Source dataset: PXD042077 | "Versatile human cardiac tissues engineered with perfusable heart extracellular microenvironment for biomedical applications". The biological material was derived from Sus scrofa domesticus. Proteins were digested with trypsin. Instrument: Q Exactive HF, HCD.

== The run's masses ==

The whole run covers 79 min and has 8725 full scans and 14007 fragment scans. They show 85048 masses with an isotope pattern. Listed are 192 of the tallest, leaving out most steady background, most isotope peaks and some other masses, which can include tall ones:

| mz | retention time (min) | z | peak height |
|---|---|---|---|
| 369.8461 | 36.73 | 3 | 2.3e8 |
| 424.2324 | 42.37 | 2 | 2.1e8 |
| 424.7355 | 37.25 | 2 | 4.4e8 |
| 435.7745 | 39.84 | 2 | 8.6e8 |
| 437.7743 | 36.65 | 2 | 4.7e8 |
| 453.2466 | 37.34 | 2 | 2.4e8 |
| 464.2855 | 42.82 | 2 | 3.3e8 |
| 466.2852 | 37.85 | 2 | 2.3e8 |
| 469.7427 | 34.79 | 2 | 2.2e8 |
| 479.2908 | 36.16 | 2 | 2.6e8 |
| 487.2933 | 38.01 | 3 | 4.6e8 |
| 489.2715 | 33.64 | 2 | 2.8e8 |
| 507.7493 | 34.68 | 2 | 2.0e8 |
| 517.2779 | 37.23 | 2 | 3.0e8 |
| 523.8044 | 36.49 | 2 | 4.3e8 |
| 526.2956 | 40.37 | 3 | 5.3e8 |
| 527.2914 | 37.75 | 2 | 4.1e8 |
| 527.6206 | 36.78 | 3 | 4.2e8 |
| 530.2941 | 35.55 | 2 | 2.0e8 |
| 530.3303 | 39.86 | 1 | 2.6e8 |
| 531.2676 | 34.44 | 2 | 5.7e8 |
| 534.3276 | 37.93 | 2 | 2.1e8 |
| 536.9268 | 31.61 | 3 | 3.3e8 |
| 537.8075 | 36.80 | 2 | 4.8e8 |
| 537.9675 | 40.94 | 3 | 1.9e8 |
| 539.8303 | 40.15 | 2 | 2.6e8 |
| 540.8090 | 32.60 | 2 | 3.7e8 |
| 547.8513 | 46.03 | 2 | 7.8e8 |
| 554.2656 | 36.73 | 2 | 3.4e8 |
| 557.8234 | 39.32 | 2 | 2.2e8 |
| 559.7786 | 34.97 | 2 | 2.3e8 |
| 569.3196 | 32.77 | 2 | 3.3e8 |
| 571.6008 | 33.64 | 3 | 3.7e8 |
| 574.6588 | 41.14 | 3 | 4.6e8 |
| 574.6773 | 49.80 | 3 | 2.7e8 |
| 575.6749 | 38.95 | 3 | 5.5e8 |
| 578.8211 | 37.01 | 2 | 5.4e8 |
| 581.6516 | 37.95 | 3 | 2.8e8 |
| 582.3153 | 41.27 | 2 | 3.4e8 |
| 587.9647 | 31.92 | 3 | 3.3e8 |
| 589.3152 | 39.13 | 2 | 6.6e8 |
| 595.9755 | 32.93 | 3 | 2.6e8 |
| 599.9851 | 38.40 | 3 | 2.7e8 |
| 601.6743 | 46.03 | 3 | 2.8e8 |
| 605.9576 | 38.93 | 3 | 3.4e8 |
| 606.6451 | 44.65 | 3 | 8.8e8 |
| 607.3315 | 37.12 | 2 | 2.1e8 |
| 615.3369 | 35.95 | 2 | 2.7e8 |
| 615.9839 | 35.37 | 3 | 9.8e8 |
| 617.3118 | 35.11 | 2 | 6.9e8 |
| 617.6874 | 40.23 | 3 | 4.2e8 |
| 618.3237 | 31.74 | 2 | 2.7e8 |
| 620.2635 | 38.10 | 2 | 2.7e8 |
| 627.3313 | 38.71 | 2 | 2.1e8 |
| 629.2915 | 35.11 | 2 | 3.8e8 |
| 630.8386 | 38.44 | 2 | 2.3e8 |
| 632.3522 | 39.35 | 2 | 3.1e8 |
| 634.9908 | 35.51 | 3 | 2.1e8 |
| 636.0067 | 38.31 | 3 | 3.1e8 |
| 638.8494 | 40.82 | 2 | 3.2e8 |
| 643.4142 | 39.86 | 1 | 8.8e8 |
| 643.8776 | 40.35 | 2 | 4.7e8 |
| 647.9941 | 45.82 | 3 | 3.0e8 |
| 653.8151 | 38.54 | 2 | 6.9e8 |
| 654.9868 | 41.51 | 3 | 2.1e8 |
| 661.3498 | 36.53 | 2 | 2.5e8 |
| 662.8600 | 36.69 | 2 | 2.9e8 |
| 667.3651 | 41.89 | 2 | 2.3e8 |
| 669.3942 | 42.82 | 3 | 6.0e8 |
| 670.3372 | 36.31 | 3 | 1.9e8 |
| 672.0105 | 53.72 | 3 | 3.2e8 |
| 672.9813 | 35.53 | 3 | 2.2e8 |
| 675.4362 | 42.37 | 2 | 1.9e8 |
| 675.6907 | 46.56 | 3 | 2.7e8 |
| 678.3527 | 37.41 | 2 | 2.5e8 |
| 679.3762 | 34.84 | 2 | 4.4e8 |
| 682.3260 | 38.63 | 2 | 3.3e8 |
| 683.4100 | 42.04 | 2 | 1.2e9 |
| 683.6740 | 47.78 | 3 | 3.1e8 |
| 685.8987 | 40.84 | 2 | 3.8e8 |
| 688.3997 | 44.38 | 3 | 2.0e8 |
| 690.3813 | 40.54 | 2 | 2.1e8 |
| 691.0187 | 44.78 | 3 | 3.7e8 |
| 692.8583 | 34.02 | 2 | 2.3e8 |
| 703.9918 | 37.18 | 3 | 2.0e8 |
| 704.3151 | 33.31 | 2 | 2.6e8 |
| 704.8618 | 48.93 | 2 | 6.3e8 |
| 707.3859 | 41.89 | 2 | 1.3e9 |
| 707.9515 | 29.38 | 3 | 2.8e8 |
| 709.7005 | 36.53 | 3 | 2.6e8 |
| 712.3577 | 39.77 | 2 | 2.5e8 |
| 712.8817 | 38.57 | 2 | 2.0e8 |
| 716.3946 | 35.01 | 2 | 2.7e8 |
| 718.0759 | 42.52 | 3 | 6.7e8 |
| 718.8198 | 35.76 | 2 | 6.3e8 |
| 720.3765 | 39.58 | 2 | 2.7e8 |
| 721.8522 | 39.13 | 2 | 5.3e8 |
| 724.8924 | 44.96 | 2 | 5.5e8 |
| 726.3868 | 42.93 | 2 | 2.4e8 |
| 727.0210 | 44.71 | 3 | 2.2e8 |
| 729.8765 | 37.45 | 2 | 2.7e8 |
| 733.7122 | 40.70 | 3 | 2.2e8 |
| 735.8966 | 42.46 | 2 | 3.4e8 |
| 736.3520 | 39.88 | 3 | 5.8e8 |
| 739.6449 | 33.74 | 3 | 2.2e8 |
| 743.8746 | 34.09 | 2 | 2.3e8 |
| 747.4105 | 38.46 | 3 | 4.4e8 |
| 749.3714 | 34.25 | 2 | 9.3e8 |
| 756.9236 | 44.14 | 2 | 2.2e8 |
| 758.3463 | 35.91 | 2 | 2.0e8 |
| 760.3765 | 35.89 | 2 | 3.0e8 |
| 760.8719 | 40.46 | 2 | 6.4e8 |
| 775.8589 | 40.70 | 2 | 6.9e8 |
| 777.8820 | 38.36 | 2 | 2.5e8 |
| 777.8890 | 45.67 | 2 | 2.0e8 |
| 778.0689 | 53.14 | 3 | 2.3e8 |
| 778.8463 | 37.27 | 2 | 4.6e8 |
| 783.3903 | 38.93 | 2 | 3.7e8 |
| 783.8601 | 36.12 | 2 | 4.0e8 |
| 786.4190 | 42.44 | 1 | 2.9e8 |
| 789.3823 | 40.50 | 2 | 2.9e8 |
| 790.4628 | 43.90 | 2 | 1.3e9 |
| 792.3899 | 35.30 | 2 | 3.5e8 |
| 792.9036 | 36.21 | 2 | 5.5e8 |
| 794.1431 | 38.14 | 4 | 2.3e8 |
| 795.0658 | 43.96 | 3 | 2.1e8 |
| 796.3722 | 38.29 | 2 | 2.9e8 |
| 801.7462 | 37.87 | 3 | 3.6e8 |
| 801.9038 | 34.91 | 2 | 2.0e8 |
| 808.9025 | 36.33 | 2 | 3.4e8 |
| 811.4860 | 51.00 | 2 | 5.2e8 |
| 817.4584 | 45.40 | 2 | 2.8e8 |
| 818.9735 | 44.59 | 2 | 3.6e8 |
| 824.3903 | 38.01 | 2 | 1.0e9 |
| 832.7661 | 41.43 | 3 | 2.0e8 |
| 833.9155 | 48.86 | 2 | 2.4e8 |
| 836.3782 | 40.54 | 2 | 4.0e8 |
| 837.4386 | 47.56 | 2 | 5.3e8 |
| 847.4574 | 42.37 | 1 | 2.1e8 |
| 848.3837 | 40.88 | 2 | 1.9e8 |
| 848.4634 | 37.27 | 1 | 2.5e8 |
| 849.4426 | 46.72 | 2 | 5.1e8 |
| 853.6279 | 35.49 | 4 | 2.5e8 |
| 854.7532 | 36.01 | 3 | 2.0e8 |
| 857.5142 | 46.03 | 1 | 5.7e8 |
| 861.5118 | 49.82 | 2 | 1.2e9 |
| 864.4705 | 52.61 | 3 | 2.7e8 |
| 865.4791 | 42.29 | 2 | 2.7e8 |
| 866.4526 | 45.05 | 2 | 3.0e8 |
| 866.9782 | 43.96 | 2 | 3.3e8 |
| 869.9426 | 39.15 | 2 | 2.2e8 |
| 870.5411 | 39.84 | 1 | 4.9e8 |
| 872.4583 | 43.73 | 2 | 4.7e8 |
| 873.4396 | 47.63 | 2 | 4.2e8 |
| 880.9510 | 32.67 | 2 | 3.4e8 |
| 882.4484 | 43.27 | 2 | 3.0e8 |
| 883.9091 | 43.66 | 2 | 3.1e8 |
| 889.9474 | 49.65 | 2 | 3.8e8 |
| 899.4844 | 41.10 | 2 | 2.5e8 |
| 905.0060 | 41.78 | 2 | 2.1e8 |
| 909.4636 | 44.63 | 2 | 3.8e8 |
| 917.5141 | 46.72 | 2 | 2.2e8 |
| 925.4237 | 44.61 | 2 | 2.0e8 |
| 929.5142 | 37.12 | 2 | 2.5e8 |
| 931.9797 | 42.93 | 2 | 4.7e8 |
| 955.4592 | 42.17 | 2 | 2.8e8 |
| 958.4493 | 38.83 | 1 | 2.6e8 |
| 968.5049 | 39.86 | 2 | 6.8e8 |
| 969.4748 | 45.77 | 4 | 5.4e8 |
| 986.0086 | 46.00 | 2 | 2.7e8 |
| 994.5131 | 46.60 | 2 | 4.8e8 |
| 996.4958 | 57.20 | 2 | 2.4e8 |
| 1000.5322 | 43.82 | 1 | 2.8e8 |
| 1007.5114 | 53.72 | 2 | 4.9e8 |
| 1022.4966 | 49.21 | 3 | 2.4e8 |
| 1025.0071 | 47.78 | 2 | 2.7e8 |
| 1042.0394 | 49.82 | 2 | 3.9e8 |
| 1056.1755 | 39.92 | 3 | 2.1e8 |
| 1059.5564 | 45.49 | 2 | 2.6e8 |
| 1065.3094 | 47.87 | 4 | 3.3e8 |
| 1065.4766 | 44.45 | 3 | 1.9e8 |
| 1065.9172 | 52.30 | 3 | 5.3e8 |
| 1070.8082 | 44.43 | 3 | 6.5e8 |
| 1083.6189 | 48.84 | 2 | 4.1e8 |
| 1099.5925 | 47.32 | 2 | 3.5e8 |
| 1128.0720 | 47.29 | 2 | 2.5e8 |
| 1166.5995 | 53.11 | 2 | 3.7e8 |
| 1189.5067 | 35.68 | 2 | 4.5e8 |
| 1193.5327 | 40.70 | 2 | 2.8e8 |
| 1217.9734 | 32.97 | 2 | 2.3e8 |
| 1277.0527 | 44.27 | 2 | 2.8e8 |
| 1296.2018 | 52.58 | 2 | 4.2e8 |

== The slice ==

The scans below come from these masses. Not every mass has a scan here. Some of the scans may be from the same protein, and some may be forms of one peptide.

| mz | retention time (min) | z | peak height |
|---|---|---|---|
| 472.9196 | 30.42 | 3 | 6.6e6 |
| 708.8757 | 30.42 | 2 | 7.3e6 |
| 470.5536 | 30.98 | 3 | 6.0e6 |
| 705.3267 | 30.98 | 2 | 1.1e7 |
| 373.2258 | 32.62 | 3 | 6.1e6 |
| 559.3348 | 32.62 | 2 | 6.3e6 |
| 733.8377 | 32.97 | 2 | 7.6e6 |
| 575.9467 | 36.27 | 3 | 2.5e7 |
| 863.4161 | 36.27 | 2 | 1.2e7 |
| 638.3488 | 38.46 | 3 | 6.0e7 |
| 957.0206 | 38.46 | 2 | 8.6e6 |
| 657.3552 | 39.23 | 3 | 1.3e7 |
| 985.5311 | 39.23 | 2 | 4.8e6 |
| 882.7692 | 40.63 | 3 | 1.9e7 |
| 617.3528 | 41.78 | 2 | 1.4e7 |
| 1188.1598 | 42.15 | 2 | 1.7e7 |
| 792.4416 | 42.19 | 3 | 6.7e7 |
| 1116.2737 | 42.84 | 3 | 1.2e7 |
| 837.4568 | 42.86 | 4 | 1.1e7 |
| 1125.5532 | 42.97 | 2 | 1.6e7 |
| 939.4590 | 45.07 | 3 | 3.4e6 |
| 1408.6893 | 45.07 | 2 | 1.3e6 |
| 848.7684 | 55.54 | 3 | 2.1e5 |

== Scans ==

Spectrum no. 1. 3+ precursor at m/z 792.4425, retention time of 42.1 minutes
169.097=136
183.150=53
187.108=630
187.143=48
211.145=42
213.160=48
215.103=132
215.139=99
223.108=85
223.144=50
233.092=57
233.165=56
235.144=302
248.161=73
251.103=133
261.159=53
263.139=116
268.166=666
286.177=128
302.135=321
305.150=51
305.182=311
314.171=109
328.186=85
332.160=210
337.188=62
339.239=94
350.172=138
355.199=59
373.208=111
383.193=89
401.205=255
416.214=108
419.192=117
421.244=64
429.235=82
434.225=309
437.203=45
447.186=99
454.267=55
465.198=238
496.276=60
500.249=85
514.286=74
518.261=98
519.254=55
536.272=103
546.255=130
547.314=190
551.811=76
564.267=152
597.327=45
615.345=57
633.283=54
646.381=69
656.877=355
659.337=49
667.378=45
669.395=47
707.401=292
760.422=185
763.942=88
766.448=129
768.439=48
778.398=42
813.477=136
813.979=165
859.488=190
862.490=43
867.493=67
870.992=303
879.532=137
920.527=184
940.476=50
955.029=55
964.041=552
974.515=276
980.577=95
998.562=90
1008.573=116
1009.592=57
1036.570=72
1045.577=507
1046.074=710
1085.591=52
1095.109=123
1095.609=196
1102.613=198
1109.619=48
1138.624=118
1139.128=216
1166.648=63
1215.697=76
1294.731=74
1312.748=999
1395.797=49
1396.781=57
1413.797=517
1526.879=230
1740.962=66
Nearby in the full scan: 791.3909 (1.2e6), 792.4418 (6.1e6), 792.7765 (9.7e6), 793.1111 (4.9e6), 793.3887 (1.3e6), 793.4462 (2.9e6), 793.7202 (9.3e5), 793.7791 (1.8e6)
Match: VSVYSVDVITPLKDVNVIEGTK
How sure: 0.99
Peaks accounted for:
- 248.161: y2
- 305.182: y3
- 434.225: y4
- 547.314: y5
- 646.381: y6
- 760.422: y7
- 859.488: y8
- 974.515: y9
- 1102.613: y10
- 551.811: y10(2+)
- 1215.697: y11
- 1312.748: y12
- 656.877: y12(2+)
- 1413.797: y13
- 707.401: y13(2+)
- 1526.879: y14
- 763.942: y14(2+)
- 813.477: y15(2+)
- 1740.962: y16
- 870.992: y16(2+)
- 920.527: y17(2+)
- 964.041: y18(2+)
- 1045.577: y19(2+)
- 1095.109: y20(2+)
- 1138.624: y21(2+)
- 187.108: b2
- 286.177: b3
- 536.272: b5
- 416.214: y4-H2O
- 421.244: y8-H2O(2+)
- 1085.591: y10-NH3
- 1294.731: y12-H2O
- 1395.797: y13-H2O
- 1396.781: y13-NH3
- 955.029: y18-H2O(2+)
- 1036.570: y19-H2O(2+)
- 169.097: b2-H2O
- 268.166: b3-H2O
- 518.261: b5-H2O
- 183.150: int. PL-CO
- 187.143: int. IT-CO
- 211.145: int. PL
- 213.160: int. VI
- 215.103: int. VD
- 215.139: int. IT
- 223.108: int. YS-CO
- 233.092: int. YS-H2O
- 235.144: int. VY-CO
- 251.103: int. YS
- 263.139: int. VY
- 302.135: int. SVD
- 314.171: int. VDV
- 328.186: int. DVI
- 332.160: int. SVY-H2O
- 339.239: int. PLK
- 350.172: int. SVY
- 401.205: int. SVDV
- 429.235: int. DVIT
- 437.203: int. SVYS
- 454.267: int. PLKD
- 465.198: int. YSVD
- 667.378: int. PLKDVN
- 813.979: y15(2+) 13C
- 1046.074: y19(2+) 13C
- 1095.609: y20(2+) 13C
- 1139.128: y21(2+) 13C

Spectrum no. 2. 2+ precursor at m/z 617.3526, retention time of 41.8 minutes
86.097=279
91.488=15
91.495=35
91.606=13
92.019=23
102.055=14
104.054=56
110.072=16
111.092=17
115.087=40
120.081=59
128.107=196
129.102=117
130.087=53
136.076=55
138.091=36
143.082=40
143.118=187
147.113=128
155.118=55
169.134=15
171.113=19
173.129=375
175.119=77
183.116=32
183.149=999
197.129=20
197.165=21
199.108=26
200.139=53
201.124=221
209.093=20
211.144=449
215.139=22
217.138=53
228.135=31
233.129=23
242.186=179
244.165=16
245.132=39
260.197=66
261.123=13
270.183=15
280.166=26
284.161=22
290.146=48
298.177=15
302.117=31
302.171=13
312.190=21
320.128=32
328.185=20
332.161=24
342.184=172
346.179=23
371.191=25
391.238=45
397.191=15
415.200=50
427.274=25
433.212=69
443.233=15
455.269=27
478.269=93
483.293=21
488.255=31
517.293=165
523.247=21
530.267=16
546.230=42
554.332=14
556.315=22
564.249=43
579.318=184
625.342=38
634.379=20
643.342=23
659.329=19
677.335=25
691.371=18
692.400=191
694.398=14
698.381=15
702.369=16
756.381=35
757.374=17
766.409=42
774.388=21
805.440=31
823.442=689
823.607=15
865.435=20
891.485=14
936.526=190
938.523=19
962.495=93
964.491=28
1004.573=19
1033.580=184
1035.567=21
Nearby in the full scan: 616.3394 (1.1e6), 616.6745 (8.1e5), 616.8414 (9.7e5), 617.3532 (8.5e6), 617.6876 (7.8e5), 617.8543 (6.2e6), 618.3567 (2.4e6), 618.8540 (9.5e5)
Match: VTPIMITSMLK
How sure: 0.99
Peaks accounted for:
- 147.113: y1
- 260.197: y2
- 391.238: y3
- 478.269: y4
- 579.318: y5
- 692.400: y6
- 823.442: y7
- 936.526: y8
- 1033.580: y9
- 517.293: y9(2+)
- 201.124: b2
- 298.177: b3
- 129.102: y1-H2O
- 130.087: y1-NH3
- 242.186: y2-H2O
- 805.440: y7-H2O
- 183.116: b2-H2O
- 280.166: b3-H2O
- 173.129: a2
- 270.183: a3
- 171.113: int. TP-CO
- 183.149: int. PI-CO
- 197.129: int. IT-H2O
- 199.108: int. TP
- 211.144: int. PI
- 215.139: int. IT
- 217.138: int. IM-CO
- 245.132: int. IM
- 284.161: int. ITS-H2O
- 302.117: int. TSM-H2O
- 302.171: int. ITS
- 312.190: int. TPI
- 320.128: int. TSM
- 332.161: int. SML
- 342.184: int. PIM
- 346.179: int. MIT
- 433.212: int. MITS
- 443.233: int. TPIM
- 455.269: int. PIMI
- 556.315: int. PIMIT
- 86.097: L/I immonium
- 104.054: M immonium

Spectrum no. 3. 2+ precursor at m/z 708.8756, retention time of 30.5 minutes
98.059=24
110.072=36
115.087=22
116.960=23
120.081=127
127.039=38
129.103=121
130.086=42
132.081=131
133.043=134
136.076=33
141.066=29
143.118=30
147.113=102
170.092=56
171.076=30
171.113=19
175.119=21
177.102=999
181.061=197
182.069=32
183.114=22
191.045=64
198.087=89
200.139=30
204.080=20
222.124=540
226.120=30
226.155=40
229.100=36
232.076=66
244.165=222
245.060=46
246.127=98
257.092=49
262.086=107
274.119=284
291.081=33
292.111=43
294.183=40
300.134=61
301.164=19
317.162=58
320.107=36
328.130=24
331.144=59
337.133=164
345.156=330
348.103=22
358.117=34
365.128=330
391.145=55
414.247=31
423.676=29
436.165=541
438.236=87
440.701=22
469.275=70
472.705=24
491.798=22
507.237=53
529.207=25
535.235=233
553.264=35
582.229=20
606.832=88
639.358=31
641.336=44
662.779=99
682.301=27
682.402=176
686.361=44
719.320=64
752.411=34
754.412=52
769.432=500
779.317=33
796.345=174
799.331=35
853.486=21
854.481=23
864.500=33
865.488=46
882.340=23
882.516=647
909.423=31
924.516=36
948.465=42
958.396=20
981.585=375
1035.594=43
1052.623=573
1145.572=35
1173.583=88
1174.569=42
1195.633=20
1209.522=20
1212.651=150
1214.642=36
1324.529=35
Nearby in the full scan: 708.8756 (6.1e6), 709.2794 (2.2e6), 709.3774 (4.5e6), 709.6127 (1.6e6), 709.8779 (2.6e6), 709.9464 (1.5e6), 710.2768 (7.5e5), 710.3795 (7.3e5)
Match: (cam)-FC(cam)AVISGRPQPK
How sure: 0.85
Peaks accounted for:
- 147.113: y1
- 244.165: y2
- 469.275: y4
- 682.402: y6
- 769.432: y7
- 882.516: y8
- 981.585: y9
- 1052.623: y10
- 1212.651: y11
- 606.832: y11(2+)
- 365.128: b2
- 436.165: b3
- 535.235: b4
- 948.465: b8
- 1173.583: b10
- 129.103: y1-H2O
- 130.086: y1-NH3
- 226.155: y2-H2O
- 752.411: y7-NH3
- 864.500: y8-H2O
- 865.488: y8-NH3
- 1035.594: y10-NH3
- 1195.633: y11-NH3
- 177.102: a1
- 337.133: a2
- 507.237: a4
- 143.118: int. AV-CO
- 171.113: int. AV
- 204.080: int. C(cam)A-CO
- 226.120: int. PQ
- 232.076: int. C(cam)A
- 301.164: int. SGR
- 331.144: int. C(cam)AV
- 414.247: int. ISGR
- 120.081: F immonium
- 133.043: C(cam) immonium

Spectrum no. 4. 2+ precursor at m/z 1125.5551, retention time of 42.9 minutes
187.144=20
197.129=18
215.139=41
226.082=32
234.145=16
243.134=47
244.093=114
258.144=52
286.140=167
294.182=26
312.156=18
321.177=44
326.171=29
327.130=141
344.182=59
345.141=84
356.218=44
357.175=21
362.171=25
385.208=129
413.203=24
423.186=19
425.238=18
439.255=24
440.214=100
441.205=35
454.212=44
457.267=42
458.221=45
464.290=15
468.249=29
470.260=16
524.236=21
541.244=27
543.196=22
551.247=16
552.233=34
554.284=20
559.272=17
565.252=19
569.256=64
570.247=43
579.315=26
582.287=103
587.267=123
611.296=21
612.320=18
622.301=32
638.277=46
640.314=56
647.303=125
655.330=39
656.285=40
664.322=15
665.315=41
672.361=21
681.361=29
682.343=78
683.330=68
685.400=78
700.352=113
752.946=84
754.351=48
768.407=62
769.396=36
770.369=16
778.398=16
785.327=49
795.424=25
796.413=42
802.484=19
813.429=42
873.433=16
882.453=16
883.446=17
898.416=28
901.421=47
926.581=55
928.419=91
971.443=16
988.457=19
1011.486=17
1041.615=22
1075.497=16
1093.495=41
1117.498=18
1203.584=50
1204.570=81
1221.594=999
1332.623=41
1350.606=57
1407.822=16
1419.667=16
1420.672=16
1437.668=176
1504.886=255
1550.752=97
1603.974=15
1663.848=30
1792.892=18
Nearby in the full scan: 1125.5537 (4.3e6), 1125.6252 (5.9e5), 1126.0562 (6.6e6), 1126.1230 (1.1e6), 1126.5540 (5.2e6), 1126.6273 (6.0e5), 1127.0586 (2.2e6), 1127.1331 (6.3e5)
Match: NETLELLSEPPVC(cam)SVNFSSK
How sure: 0.99
Peaks accounted for:
- 234.145: y2
- 321.177: y3
- 468.249: y4
- 582.287: y5
- 681.361: y6
- 928.419: y8
- 1221.594: y11
- 611.296: y11(2+)
- 1437.668: y13
- 1550.752: y14
- 1663.848: y15
- 1792.892: y16
- 244.093: b2
- 345.141: b3
- 458.221: b4
- 587.267: b5
- 700.352: b6
- 813.429: b7
- 1203.584: y11-H2O
- 1204.570: y11-NH3
- 1332.623: y12-H2O
- 1419.667: y13-H2O
- 226.082: b2-H2O
- 327.130: b3-H2O
- 440.214: b4-H2O
- 569.256: b5-H2O
- 682.343: b6-H2O
- 683.330: b6-NH3
- 795.424: b7-H2O
- 796.413: b7-NH3
- 882.453: b8-H2O
- 883.446: b8-NH3
- 559.272: a5
- 672.361: a6
- 187.144: int. TL-CO
- 197.129: int. PV
- 215.139: int. TL
- 243.134: int. LE
- 294.182: int. PPV
- 326.171: int. ETL-H2O
- 344.182: int. ETL
- 356.218: int. LEL
- 454.212: int. PPVC(cam)
- 457.267: int. TLEL
- 541.244: int. PPVC(cam)S
- 640.314: int. PPVC(cam)SV
- 1420.672: y13-H2O 13C

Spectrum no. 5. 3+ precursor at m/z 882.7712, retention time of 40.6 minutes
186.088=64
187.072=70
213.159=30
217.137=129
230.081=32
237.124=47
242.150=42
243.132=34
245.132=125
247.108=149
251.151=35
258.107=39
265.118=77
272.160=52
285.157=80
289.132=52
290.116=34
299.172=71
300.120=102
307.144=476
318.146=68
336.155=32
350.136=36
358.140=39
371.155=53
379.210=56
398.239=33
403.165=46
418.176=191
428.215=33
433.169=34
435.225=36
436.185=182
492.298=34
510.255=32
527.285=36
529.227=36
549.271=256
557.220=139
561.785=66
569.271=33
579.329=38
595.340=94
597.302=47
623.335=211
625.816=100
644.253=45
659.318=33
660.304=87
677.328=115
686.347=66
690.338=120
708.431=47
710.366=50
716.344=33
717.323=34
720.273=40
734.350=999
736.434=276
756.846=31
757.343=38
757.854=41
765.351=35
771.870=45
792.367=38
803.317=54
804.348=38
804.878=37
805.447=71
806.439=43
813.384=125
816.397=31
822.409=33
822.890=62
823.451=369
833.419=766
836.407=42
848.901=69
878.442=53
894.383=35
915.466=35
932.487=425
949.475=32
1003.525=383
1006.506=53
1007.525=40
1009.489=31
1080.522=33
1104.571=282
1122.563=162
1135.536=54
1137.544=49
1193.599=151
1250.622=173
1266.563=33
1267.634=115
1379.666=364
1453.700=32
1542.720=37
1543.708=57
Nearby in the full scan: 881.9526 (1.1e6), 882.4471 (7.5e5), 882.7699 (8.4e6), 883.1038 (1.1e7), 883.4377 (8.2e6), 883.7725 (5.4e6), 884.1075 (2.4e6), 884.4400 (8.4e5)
Match: LMLQHISPSDAGEYTAVVGQLEC(cam)K
How sure: 0.98
Peaks accounted for:
- 307.144: y2
- 436.185: y3
- 549.271: y4
- 677.328: y5
- 734.350: y6
- 833.419: y7
- 932.487: y8
- 1003.525: y9
- 1104.571: y10
- 1267.634: y11
- 1453.700: y13
- 245.132: b2
- 623.335: b5
- 823.451: b7
- 1122.563: b10
- 561.785: b10(2+)
- 1193.599: b11
- 597.302: b11(2+)
- 1250.622: b12
- 625.816: b12(2+)
- 1379.666: b13
- 690.338: b13(2+)
- 1542.720: b14
- 771.870: b14(2+)
- 289.132: y2-H2O
- 290.116: y2-NH3
- 418.176: y3-H2O
- 659.318: y5-H2O
- 660.304: y5-NH3
- 716.344: y6-H2O
- 717.323: y6-NH3
- 816.397: y7-NH3
- 915.466: y8-NH3
- 805.447: b7-H2O
- 813.384: b15-H2O(2+)
- 848.901: b16-H2O(2+)
- 217.137: a2
- 595.340: a5
- 186.088: int. GQ
- 187.072: int. DA
- 237.124: int. YT-CO
- 242.150: int. LQ
- 243.132: int. LE
- 247.108: int. YT-H2O
- 251.151: int. HI
- 258.107: int. AGE
- 265.118: int. YT
- 272.160: int. TAV
- 285.157: int. VGQ
- 299.172: int. GQL
- 300.120: int. PSD
- 318.146: int. YTA-H2O
- 336.155: int. YTA
- 350.136: int. GEY
- 371.155: int. PSDA
- 379.210: int. LQH
- 398.239: int. VGQL
- 403.165: int. LEC(cam)
- 428.215: int. GQLE
- 435.225: int. YTAV
- 557.220: int. PSDAGE

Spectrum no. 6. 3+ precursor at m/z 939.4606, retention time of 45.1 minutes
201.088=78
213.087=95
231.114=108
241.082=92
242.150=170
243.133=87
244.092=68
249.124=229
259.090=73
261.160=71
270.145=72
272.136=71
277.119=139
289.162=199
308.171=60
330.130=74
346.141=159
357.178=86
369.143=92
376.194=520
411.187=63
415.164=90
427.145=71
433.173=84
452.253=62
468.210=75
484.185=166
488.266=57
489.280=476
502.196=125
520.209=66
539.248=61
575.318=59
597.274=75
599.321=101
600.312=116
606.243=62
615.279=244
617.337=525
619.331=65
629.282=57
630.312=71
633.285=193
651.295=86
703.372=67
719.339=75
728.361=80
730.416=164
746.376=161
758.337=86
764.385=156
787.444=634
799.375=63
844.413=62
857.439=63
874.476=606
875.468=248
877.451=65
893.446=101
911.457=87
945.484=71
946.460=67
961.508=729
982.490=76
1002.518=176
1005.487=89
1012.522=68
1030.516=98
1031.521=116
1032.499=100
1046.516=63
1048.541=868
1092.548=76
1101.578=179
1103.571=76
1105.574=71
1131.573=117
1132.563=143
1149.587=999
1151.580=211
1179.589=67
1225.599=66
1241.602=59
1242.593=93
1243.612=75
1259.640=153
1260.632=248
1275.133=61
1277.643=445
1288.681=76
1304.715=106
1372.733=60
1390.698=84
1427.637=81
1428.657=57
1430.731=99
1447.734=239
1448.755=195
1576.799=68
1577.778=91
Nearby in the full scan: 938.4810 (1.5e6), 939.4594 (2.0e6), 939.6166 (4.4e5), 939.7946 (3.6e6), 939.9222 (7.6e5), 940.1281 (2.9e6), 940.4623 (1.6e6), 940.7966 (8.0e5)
Match: EFSSSLLFAEEEGLQTSSSGLQLSNR
How sure: 0.99
Peaks accounted for:
- 289.162: y2
- 376.194: y3
- 489.280: y4
- 617.337: y5
- 730.416: y6
- 787.444: y7
- 874.476: y8
- 961.508: y9
- 1048.541: y10
- 1149.587: y11
- 1277.643: y12
- 1576.799: y15
- 277.119: b2
- 651.295: b6
- 764.385: b7
- 911.457: b8
- 982.490: b9
- 272.136: y2-NH3
- 599.321: y5-H2O
- 600.312: y5-NH3
- 1031.521: y10-NH3
- 1131.573: y11-H2O
- 1132.563: y11-NH3
- 1259.640: y12-H2O
- 1430.731: y14-NH3
- 844.413: y16-H2O(2+)
- 346.141: b3-H2O
- 433.173: b4-H2O
- 520.209: b5-H2O
- 633.285: b6-H2O
- 746.376: b7-H2O
- 893.446: b8-H2O
- 249.124: a2
- 201.088: int. AE
- 242.150: int. LQ
- 261.160: int. LF
- 330.130: int. AEE

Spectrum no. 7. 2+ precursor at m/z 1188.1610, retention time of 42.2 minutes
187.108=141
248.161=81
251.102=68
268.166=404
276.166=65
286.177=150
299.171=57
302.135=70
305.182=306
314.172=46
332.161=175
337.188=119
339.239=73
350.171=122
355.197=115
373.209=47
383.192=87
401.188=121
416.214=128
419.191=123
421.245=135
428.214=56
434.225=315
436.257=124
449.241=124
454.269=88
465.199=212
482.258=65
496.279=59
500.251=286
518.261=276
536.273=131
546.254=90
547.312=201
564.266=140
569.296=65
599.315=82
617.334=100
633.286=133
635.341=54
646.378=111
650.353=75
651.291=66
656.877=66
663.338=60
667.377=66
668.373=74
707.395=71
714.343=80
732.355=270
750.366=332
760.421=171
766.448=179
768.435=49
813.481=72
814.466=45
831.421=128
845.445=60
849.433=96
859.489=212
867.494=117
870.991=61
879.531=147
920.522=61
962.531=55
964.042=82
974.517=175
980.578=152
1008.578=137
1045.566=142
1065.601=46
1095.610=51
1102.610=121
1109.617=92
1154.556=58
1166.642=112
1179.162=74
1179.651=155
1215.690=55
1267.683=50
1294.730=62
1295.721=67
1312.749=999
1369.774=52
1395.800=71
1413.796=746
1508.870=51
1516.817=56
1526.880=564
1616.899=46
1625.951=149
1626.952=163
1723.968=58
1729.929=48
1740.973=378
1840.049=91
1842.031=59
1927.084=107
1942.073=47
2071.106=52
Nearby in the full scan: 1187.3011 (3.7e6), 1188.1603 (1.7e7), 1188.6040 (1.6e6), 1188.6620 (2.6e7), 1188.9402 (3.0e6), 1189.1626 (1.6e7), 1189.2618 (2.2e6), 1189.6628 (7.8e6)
Same neutral mass as scan 1, at another charge and at about the same time. Shared peaks include that scan's y13(2+), y14, y15(2+), y16, y16(2+), y17(2+), y18(2+) and y19(2+).
Match: VSVYSVDVITPLKDVNVIEGTK
How sure: 0.99
Peaks accounted for:
- 248.161: y2
- 305.182: y3
- 434.225: y4
- 547.312: y5
- 646.378: y6
- 760.421: y7
- 859.489: y8
- 974.517: y9
- 1102.610: y10
- 1215.690: y11
- 1312.749: y12
- 656.877: y12(2+)
- 1413.796: y13
- 707.395: y13(2+)
- 1526.880: y14
- 1625.951: y15
- 813.481: y15(2+)
- 1740.973: y16
- 870.991: y16(2+)
- 1840.049: y17
- 920.522: y17(2+)
- 1927.084: y18
- 964.042: y18(2+)
- 1045.566: y19(2+)
- 187.108: b2
- 286.177: b3
- 449.241: b4
- 536.273: b5
- 635.341: b6
- 750.366: b7
- 849.433: b8
- 1516.817: b14
- 1729.929: b16
- 1942.073: b18
- 416.214: y4-H2O
- 1294.730: y12-H2O
- 1295.721: y12-NH3
- 1508.870: y14-H2O
- 268.166: b3-H2O
- 518.261: b5-H2O
- 617.334: b6-H2O
- 732.355: b7-H2O
- 831.421: b8-H2O
- 421.245: a4
- 1179.162: p-H2O(2+)
- 1179.651: p-NH3(2+)
- 251.102: int. YS
- 302.135: int. SVD
- 314.172: int. VDV
- 332.161: int. SVY-H2O
- 339.239: int. PLK
- 350.171: int. SVY
- 428.214: int. DVNV
- 454.269: int. PLKD
- 465.199: int. YSVD
- 667.377: int. PLKDVN
- 1626.952: y15 13C

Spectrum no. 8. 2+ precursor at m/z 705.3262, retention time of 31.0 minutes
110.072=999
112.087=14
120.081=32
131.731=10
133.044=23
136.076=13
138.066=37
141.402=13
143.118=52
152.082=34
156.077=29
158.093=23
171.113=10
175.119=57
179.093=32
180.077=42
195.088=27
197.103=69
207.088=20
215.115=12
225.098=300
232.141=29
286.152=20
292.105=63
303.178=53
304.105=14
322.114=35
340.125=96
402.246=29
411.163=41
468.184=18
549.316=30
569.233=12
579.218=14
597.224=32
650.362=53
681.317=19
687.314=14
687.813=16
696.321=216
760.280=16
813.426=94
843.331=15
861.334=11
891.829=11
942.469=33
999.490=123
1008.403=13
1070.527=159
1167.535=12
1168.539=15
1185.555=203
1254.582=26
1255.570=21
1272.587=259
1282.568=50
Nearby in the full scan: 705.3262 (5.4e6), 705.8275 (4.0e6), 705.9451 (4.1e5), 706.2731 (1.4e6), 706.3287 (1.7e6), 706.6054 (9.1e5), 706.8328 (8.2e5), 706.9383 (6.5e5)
Match: HSDAGEYTFVAGR
How sure: 0.99
Peaks accounted for:
- 175.119: y1
- 232.141: y2
- 303.178: y3
- 402.246: y4
- 549.316: y5
- 650.362: y6
- 813.426: y7
- 942.469: y8
- 999.490: y9
- 1070.527: y10
- 1185.555: y11
- 1272.587: y12
- 225.098: b2
- 340.125: b3
- 411.163: b4
- 468.184: b5
- 597.224: b6
- 861.334: b8
- 1008.403: b9
- 158.093: y1-NH3
- 215.115: y2-NH3
- 286.152: y3-NH3
- 1167.535: y11-H2O
- 1254.582: y12-H2O
- 1255.570: y12-NH3
- 207.088: b2-H2O
- 322.114: b3-H2O
- 579.218: b6-H2O
- 843.331: b8-H2O
- 197.103: a2
- 569.233: a6
- 696.321: p-H2O(2+)
- 143.118: int. VA-CO
- 171.113: int. VA
- 110.072: H immonium
- 112.087: R-NH3 immonium
- 120.081: F immonium
- 136.076: Y immonium
- 1168.539: y11-H2O 13C

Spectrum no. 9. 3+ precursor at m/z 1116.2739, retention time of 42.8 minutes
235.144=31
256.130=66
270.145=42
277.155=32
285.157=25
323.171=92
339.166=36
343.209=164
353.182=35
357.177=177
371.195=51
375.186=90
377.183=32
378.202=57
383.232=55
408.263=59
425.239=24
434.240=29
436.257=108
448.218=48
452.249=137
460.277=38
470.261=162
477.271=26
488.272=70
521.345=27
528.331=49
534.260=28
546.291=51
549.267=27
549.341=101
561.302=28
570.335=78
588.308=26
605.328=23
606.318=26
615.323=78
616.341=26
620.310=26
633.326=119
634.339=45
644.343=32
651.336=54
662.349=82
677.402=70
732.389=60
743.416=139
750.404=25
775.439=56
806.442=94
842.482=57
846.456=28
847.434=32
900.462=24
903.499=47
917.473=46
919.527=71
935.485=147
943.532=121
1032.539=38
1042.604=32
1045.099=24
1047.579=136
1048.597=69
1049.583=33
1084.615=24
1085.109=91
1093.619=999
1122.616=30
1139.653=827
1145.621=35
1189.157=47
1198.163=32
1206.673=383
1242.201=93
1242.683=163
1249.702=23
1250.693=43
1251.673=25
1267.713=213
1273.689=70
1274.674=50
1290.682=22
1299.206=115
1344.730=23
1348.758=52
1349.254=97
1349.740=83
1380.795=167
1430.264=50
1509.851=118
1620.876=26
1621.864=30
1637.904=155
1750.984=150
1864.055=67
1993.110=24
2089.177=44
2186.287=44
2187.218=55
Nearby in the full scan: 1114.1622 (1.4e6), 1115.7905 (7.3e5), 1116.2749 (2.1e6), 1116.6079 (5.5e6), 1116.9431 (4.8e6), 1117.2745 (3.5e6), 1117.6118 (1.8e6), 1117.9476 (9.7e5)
Match: SSVTLYVNAPEPPQILQELQPVTVQSGKPAR
How sure: 0.99
Peaks accounted for:
- 343.209: y3
- 528.331: y5
- 743.416: y7
- 842.482: y8
- 943.532: y9
- 1042.604: y10
- 1139.653: y11
- 570.335: y11(2+)
- 1267.713: y12
- 1380.795: y13
- 1509.851: y14
- 1637.904: y15
- 1750.984: y16
- 1864.055: y17
- 2089.177: y19
- 1045.099: y19(2+)
- 1093.619: y20(2+)
- 1206.673: y22(2+)
- 1299.206: y24(2+)
- 1430.264: y26(2+)
- 375.186: b4
- 488.272: b5
- 651.336: b6
- 750.404: b7
- 935.485: b9
- 1032.539: b10
- 1122.616: y11-NH3
- 1249.702: y12-H2O
- 1250.693: y12-NH3
- 1620.876: y15-NH3
- 1084.615: y20-H2O(2+)
- 1085.109: y20-NH3(2+)
- 1198.163: y22-NH3(2+)
- 1290.682: y24-NH3(2+)
- 1621.864: y30-NH3(2+)
- 256.130: b3-H2O
- 357.177: b4-H2O
- 470.261: b5-H2O
- 633.326: b6-H2O
- 732.389: b7-H2O
- 917.473: b9-H2O
- 460.277: a5
- 277.155: int. LY
- 285.157: int. VNA
- 323.171: int. PPQ
- 353.182: int. LQE-H2O
- 371.195: int. LQE
- 377.183: int. YVN
- 378.202: int. TLY
- 436.257: int. PPQI
- 448.218: int. YVNA
- 477.271: int. VTLY
- 549.267: int. PEPPQ
- 549.341: int. PPQIL
- 662.349: int. PEPPQI
- 677.402: int. PPQILQ

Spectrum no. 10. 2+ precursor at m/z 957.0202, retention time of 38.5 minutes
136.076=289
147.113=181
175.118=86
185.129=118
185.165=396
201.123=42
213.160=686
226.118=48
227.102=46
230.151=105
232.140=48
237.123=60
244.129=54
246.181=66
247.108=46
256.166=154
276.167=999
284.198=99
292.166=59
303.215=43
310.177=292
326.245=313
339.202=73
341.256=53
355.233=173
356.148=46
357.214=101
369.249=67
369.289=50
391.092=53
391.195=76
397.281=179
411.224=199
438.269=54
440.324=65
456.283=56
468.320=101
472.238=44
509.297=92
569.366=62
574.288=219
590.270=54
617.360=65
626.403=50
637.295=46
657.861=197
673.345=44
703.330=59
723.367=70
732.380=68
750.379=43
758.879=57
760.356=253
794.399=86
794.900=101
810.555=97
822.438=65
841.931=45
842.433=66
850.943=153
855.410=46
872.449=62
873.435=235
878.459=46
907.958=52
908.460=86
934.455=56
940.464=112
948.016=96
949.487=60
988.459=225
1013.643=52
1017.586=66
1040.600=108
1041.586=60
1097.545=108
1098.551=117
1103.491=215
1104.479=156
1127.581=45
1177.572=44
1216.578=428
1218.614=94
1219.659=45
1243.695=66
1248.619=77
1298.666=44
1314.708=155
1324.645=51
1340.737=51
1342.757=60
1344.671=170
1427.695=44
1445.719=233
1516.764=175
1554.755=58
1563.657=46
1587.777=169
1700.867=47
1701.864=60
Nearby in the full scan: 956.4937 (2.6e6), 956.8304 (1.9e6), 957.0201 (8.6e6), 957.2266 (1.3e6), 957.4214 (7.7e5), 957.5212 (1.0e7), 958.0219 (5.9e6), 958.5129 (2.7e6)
Match: LVIAATKLDDIGEYTYK
How sure: 0.99
Peaks accounted for:
- 147.113: y1
- 310.177: y2
- 411.224: y3
- 574.288: y4
- 703.330: y5
- 760.356: y6
- 873.435: y7
- 988.459: y8
- 1103.491: y9
- 1216.578: y10
- 1344.671: y11
- 1445.719: y12
- 723.367: y12(2+)
- 1516.764: y13
- 758.879: y13(2+)
- 794.399: y14(2+)
- 1700.867: y15
- 850.943: y15(2+)
- 213.160: b2
- 326.245: b3
- 397.281: b4
- 468.320: b5
- 569.366: b6
- 1040.600: b10
- 292.166: y2-H2O
- 841.931: y15-H2O(2+)
- 842.433: y15-NH3(2+)
- 185.165: a2
- 369.289: a4
- 440.324: a5
- 948.016: p-H2O(2+)
- 185.129: int. IA
- 226.118: int. AAT-H2O
- 230.151: int. TK
- 244.129: int. AAT
- 256.166: int. IAA
- 284.198: int. VIA
- 355.233: int. VIAA
- 357.214: int. KLD
- 472.238: int. KLDD
- 136.076: Y immonium
- 794.900: y14(2+) 13C
- 1701.864: y15 13C

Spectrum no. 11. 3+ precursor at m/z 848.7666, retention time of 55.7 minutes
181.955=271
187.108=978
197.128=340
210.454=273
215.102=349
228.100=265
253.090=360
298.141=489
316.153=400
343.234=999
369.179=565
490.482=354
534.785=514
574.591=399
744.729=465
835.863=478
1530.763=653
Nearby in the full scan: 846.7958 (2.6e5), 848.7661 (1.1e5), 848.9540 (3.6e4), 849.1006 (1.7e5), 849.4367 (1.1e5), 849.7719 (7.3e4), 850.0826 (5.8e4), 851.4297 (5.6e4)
Match: DVTALENATVSFEVSVSHDTVPVK
How sure: 0.60
Peaks accounted for:
- 343.234: y3
- 534.785: y10(2+)
- 1530.763: y14
- 215.102: b2
- 316.153: b3
- 298.141: b3-H2O
- 369.179: b4-H2O
- 187.108: a2
- 197.128: int. VP
- 253.090: int. HD

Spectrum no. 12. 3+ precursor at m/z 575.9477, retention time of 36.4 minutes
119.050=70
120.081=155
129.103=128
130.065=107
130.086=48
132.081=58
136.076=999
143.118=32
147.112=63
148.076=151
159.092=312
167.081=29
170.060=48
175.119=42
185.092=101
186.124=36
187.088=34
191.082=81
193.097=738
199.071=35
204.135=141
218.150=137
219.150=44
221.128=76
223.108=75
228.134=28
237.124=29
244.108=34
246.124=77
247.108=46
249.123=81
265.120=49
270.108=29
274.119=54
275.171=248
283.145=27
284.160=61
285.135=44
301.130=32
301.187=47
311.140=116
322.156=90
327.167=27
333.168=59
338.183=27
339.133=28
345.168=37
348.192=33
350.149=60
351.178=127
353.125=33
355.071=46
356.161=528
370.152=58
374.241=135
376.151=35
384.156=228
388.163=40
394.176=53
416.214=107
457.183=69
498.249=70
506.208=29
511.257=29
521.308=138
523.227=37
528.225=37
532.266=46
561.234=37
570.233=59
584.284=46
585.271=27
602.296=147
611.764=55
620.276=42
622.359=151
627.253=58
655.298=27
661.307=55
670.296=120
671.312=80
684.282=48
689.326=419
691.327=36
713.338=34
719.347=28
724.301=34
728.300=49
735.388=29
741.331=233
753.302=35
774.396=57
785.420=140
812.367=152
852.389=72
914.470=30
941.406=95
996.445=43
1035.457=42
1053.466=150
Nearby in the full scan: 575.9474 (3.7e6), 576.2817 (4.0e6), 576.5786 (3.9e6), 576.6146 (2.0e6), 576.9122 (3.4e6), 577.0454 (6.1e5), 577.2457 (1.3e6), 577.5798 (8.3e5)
Match: NVHFGDAAEYTFVAGK
How sure: 0.99
Peaks accounted for:
- 147.112: y1
- 204.135: y2
- 275.171: y3
- 374.241: y4
- 521.308: y5
- 622.359: y6
- 785.420: y7
- 914.470: y8
- 351.178: b3
- 498.249: b4
- 670.296: b6
- 741.331: b7
- 812.367: b8
- 941.406: b9
- 129.103: y1-H2O
- 130.086: y1-NH3
- 333.168: b3-H2O
- 724.301: b7-NH3
- 186.124: a2
- 713.338: a7
- 228.134: int. VAG
- 348.192: int. TFV
- 457.183: int. HFGD
- 511.257: int. YTFV
- 120.081: F immonium
- 136.076: Y immonium

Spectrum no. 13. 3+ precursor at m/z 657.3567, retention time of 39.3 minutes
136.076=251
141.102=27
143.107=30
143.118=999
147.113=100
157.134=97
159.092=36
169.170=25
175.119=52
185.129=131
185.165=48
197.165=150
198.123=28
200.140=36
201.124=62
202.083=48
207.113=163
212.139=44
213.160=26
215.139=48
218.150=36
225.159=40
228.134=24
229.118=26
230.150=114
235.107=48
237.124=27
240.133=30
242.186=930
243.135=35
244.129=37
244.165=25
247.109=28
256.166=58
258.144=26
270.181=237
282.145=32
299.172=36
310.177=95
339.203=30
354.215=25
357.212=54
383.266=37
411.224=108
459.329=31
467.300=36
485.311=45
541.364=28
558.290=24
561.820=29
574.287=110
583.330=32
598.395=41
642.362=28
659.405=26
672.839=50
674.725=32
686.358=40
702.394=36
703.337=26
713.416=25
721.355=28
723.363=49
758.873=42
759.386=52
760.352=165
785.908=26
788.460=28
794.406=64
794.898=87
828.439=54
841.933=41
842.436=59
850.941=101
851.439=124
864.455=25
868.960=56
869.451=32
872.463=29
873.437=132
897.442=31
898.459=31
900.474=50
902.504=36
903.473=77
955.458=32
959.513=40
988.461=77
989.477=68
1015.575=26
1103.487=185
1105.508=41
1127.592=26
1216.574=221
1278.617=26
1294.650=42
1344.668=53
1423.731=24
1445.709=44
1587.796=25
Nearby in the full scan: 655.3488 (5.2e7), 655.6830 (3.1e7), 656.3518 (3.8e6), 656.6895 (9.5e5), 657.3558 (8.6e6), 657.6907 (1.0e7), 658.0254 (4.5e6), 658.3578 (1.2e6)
Against scan 10, this peptide measures about 57.02 Da heavier. The peaks in common include scan 10's y9, y10, y11, y12, y12(2+), y13(2+), y14(2+) and y15(2+). Shifted by that mass: that scan's b2 to 270.181, b3 to 383.266.
Match: (cam)-LVIAATKLDDIGEYTYK
How sure: 0.85
Peaks accounted for:
- 147.113: y1
- 310.177: y2
- 411.224: y3
- 574.287: y4
- 703.337: y5
- 760.352: y6
- 873.437: y7
- 988.461: y8
- 1103.487: y9
- 1216.574: y10
- 1344.668: y11
- 672.839: y11(2+)
- 1445.709: y12
- 723.363: y12(2+)
- 758.873: y13(2+)
- 1587.796: y14
- 794.406: y14(2+)
- 850.941: y15(2+)
- 900.474: y16(2+)
- 270.181: b2
- 383.266: b3
- 841.933: y15-H2O(2+)
- 842.436: y15-NH3(2+)
- 903.473: b16-H2O(2+)
- 143.118: a1
- 242.186: a2
- 157.134: int. IA-CO
- 185.129: int. IA
- 185.165: int. VI-CO
- 201.124: int. LD-CO
- 212.139: int. TK-H2O
- 213.160: int. VI
- 229.118: int. LD
- 230.150: int. TK
- 244.129: int. AAT
- 256.166: int. IAA
- 357.212: int. KLD
- 136.076: Y immonium
- 851.439: y15(2+) 13C

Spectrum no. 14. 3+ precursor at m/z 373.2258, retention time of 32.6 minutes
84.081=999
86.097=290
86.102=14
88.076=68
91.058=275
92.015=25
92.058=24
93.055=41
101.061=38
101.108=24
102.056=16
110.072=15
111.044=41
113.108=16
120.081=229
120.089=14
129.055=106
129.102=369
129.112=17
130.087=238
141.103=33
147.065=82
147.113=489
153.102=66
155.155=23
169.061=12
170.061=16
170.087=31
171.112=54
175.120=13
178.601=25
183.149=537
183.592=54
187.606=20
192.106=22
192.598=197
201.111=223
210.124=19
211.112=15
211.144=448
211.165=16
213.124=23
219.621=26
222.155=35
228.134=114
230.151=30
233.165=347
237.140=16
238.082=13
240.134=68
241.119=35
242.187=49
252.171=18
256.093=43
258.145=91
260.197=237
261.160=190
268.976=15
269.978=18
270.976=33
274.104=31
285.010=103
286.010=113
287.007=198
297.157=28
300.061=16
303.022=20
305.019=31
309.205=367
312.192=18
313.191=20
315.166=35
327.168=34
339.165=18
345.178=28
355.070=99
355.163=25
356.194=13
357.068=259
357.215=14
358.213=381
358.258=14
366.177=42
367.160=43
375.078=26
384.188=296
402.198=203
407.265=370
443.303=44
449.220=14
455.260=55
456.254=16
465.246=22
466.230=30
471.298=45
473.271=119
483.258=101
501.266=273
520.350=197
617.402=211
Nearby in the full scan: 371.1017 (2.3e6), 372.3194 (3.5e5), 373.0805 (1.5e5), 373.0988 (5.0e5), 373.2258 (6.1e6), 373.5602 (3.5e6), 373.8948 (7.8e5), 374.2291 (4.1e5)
Match: KEGSVPIFIK
How sure: 0.99
Peaks accounted for:
- 147.113: y1
- 260.197: y2
- 407.265: y3
- 520.350: y4
- 617.402: y5
- 309.205: y5(2+)
- 258.145: b2
- 315.166: b3
- 402.198: b4
- 501.266: b5
- 129.102: y1-H2O
- 130.087: y1-NH3
- 242.187: y2-H2O
- 240.134: b2-H2O
- 241.119: b2-NH3
- 297.157: b3-H2O
- 384.188: b4-H2O
- 192.598: b4-H2O(2+)
- 483.258: b5-H2O
- 101.108: a1
- 230.151: a2
- 473.271: a5
- 256.093: int. EGS-H2O
- 274.104: int. EGS
- 358.213: int. PIF
- 471.298: int. PIFI
- 84.081: K-NH3 immonium
- 86.097: L/I immonium
- 102.056: E immonium
- 120.081: F immonium

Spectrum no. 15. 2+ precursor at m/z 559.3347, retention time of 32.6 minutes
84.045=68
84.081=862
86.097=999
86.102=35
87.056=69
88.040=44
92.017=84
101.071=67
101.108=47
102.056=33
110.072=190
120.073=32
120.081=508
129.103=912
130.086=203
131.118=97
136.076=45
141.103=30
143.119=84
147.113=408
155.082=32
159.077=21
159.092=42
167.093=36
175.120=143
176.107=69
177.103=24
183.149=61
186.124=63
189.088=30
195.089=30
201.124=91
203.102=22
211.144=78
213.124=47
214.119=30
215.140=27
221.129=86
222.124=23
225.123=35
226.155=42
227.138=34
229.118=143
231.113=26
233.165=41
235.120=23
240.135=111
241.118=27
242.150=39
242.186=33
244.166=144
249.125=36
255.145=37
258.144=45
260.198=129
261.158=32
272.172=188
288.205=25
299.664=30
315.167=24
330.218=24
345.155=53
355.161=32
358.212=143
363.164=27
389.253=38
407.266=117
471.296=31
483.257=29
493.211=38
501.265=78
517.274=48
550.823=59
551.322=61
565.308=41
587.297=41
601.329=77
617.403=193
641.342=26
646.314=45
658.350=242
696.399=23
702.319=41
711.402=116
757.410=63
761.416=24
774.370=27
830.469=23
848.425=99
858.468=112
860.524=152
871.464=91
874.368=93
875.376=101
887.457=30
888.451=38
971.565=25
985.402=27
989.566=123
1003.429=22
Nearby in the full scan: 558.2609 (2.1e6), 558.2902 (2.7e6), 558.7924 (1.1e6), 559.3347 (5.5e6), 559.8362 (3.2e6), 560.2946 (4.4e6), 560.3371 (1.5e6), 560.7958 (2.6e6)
Same neutral mass as scan 14, at another charge and at about the same time. The peaks in common include that scan's b2, b3, b5, y1, y2, y3 and y5.
Match: KEGSVPIFIK
How sure: 0.99
Peaks accounted for:
- 147.113: y1
- 260.198: y2
- 407.266: y3
- 617.403: y5
- 860.524: y8
- 989.566: y9
- 258.144: b2
- 315.167: b3
- 501.265: b5
- 299.664: b6(2+)
- 711.402: b7
- 858.468: b8
- 971.565: b9
- 129.103: y1-H2O
- 130.086: y1-NH3
- 242.186: y2-H2O
- 240.135: b2-H2O
- 241.118: b2-NH3
- 483.257: b5-H2O
- 101.108: a1
- 550.823: p-NH3(2+)
- 358.212: int. PIF
- 471.296: int. PIFI
- 84.045: E-H2O immonium
- 84.081: K-NH3 immonium
- 86.097: L/I immonium
- 102.056: E immonium
- 120.081: F immonium
- 551.322: p-NH3(2+) 13C
Likely also present: FTNVGPDTIR [z=2] - y1 175.120, b2 249.125, y2 288.205, b3 363.164, y3 389.253, y5 601.329, y6 658.350, y8 871.464

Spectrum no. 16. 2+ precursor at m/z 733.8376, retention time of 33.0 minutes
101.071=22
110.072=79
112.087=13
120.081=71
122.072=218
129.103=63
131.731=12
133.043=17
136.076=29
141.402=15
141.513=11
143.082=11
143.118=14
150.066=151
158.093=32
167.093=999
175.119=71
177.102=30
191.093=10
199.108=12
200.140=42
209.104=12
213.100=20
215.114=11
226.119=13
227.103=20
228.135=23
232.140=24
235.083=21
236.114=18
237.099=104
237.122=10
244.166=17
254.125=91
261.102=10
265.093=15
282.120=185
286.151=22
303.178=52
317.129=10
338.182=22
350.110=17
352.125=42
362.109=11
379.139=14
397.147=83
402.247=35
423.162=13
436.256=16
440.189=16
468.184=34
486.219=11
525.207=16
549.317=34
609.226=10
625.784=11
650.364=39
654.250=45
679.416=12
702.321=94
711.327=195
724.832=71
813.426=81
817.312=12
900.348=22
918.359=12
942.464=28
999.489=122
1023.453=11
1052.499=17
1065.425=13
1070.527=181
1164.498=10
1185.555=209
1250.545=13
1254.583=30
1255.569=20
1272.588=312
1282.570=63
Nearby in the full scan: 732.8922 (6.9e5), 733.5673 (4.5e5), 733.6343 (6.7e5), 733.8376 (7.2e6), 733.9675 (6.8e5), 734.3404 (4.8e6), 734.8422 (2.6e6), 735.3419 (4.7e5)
Against scan 8, the neutral mass is about 57.02 Da heavier. Shared peaks include that scan's y5, y6, y7, y8, y9, y10, y11 and y12. Moved by the same mass: scan 8's b2 to 282.120, b3 to 397.147, b4 to 468.184, b5 to 525.207, b6 to 654.250.
Match: H(cam)SDAGEYTFVAGR
How sure: 0.70
Runners-up: (cam)-HSDAGEYTFVAGR (0.20)
Fragments explained for the first candidate:
- 175.119: y1
- 232.140: y2
- 303.178: y3
- 402.247: y4
- 549.317: y5
- 650.364: y6
- 813.426: y7
- 942.464: y8
- 999.489: y9
- 1070.527: y10
- 1185.555: y11
- 1272.588: y12
- 282.120: b2
- 397.147: b3
- 468.184: b4
- 525.207: b5
- 654.250: b6
- 817.312: b7
- 918.359: b8
- 1065.425: b9
- 1164.498: b10
- 158.093: y1-NH3
- 215.114: y2-NH3
- 286.151: y3-NH3
- 1254.583: y12-H2O
- 1255.569: y12-NH3
- 379.139: b3-H2O
- 900.348: b8-H2O
- 167.093: a1
- 254.125: a2
- 440.189: a4
- 724.832: p-H2O(2+)
- 228.135: int. VAG
- 110.072: H immonium
- 112.087: R-NH3 immonium
- 120.081: F immonium
- 136.076: Y immonium

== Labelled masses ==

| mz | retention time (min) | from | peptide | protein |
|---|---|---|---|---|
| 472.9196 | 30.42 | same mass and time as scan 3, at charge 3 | (cam)-FC(cam)AVISGRPQPK | Titin (A0A8D0P1X1) |
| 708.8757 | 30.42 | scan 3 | (cam)-FC(cam)AVISGRPQPK | Titin (A0A8D0P1X1) |
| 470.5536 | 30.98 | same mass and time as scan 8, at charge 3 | HSDAGEYTFVAGR | Titin (A0A8D0P1X1) |
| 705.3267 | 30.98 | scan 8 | HSDAGEYTFVAGR | Titin (A0A8D0P1X1) |
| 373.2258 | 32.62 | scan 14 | KEGSVPIFIK | Titin (A0A8D0P1X1) |
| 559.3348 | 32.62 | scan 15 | KEGSVPIFIK | Titin (A0A8D0P1X1) |
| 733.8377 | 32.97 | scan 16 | H(cam)SDAGEYTFVAGR (site uncertain) | Titin (A0A8D0P1X1) |
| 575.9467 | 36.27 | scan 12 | NVHFGDAAEYTFVAGK | Titin (A0A8D0P1X1) |
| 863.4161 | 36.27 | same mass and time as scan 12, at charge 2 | NVHFGDAAEYTFVAGK | Titin (A0A8D0P1X1) |
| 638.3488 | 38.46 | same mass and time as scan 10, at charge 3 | LVIAATKLDDIGEYTYK | Titin (A0A8D0P1X1) |
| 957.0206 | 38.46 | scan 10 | LVIAATKLDDIGEYTYK | Titin (A0A8D0P1X1) |
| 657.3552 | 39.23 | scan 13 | (cam)-LVIAATKLDDIGEYTYK | Titin (A0A8D0P1X1) |
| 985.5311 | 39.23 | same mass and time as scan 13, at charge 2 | (cam)-LVIAATKLDDIGEYTYK | Titin (A0A8D0P1X1) |
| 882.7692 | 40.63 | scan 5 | LMLQHISPSDAGEYTAVVGQLEC(cam)K | Titin (A0A8D0P1X1) |
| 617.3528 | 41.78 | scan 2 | VTPIMITSMLK | Titin (A0A8D0P1X1) |
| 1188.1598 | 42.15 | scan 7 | VSVYSVDVITPLKDVNVIEGTK | Titin (A0A8D0P1X1) |
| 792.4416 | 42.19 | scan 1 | VSVYSVDVITPLKDVNVIEGTK | Titin (A0A8D0P1X1) |
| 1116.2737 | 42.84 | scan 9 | SSVTLYVNAPEPPQILQELQPVTVQSGKPAR | Titin (A0A8D0P1X1) |
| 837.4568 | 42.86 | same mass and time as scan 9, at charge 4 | SSVTLYVNAPEPPQILQELQPVTVQSGKPAR | Titin (A0A8D0P1X1) |
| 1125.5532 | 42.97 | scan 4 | NETLELLSEPPVC(cam)SVNFSSK | Titin (A0A8D0P1X1) |
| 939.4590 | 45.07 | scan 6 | EFSSSLLFAEEEGLQTSSSGLQLSNR | Titin (A0A8D0P1X1) |
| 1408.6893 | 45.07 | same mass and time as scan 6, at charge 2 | EFSSSLLFAEEEGLQTSSSGLQLSNR | Titin (A0A8D0P1X1) |
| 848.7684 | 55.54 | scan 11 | DVTALENATVSFEVSVSHDTVPVK (uncertain) | Titin (A0A8D0P1X1), if the peptide is right |

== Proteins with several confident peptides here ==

- Scans 1, 2, 3, 4, 5, 6, 7, 8, 9, 10, 12, 13, 14, 15 and 16: 11 peptides of Titin (A0A8D0P1X1). These scans cover residues 2390-2411, 2626-2642, 2801-2824, 2916-2926, 2979-2994, 3162-3174, 3177-3219 and 3525-3580 of its 27034 residues. Scan 11 may belong here too.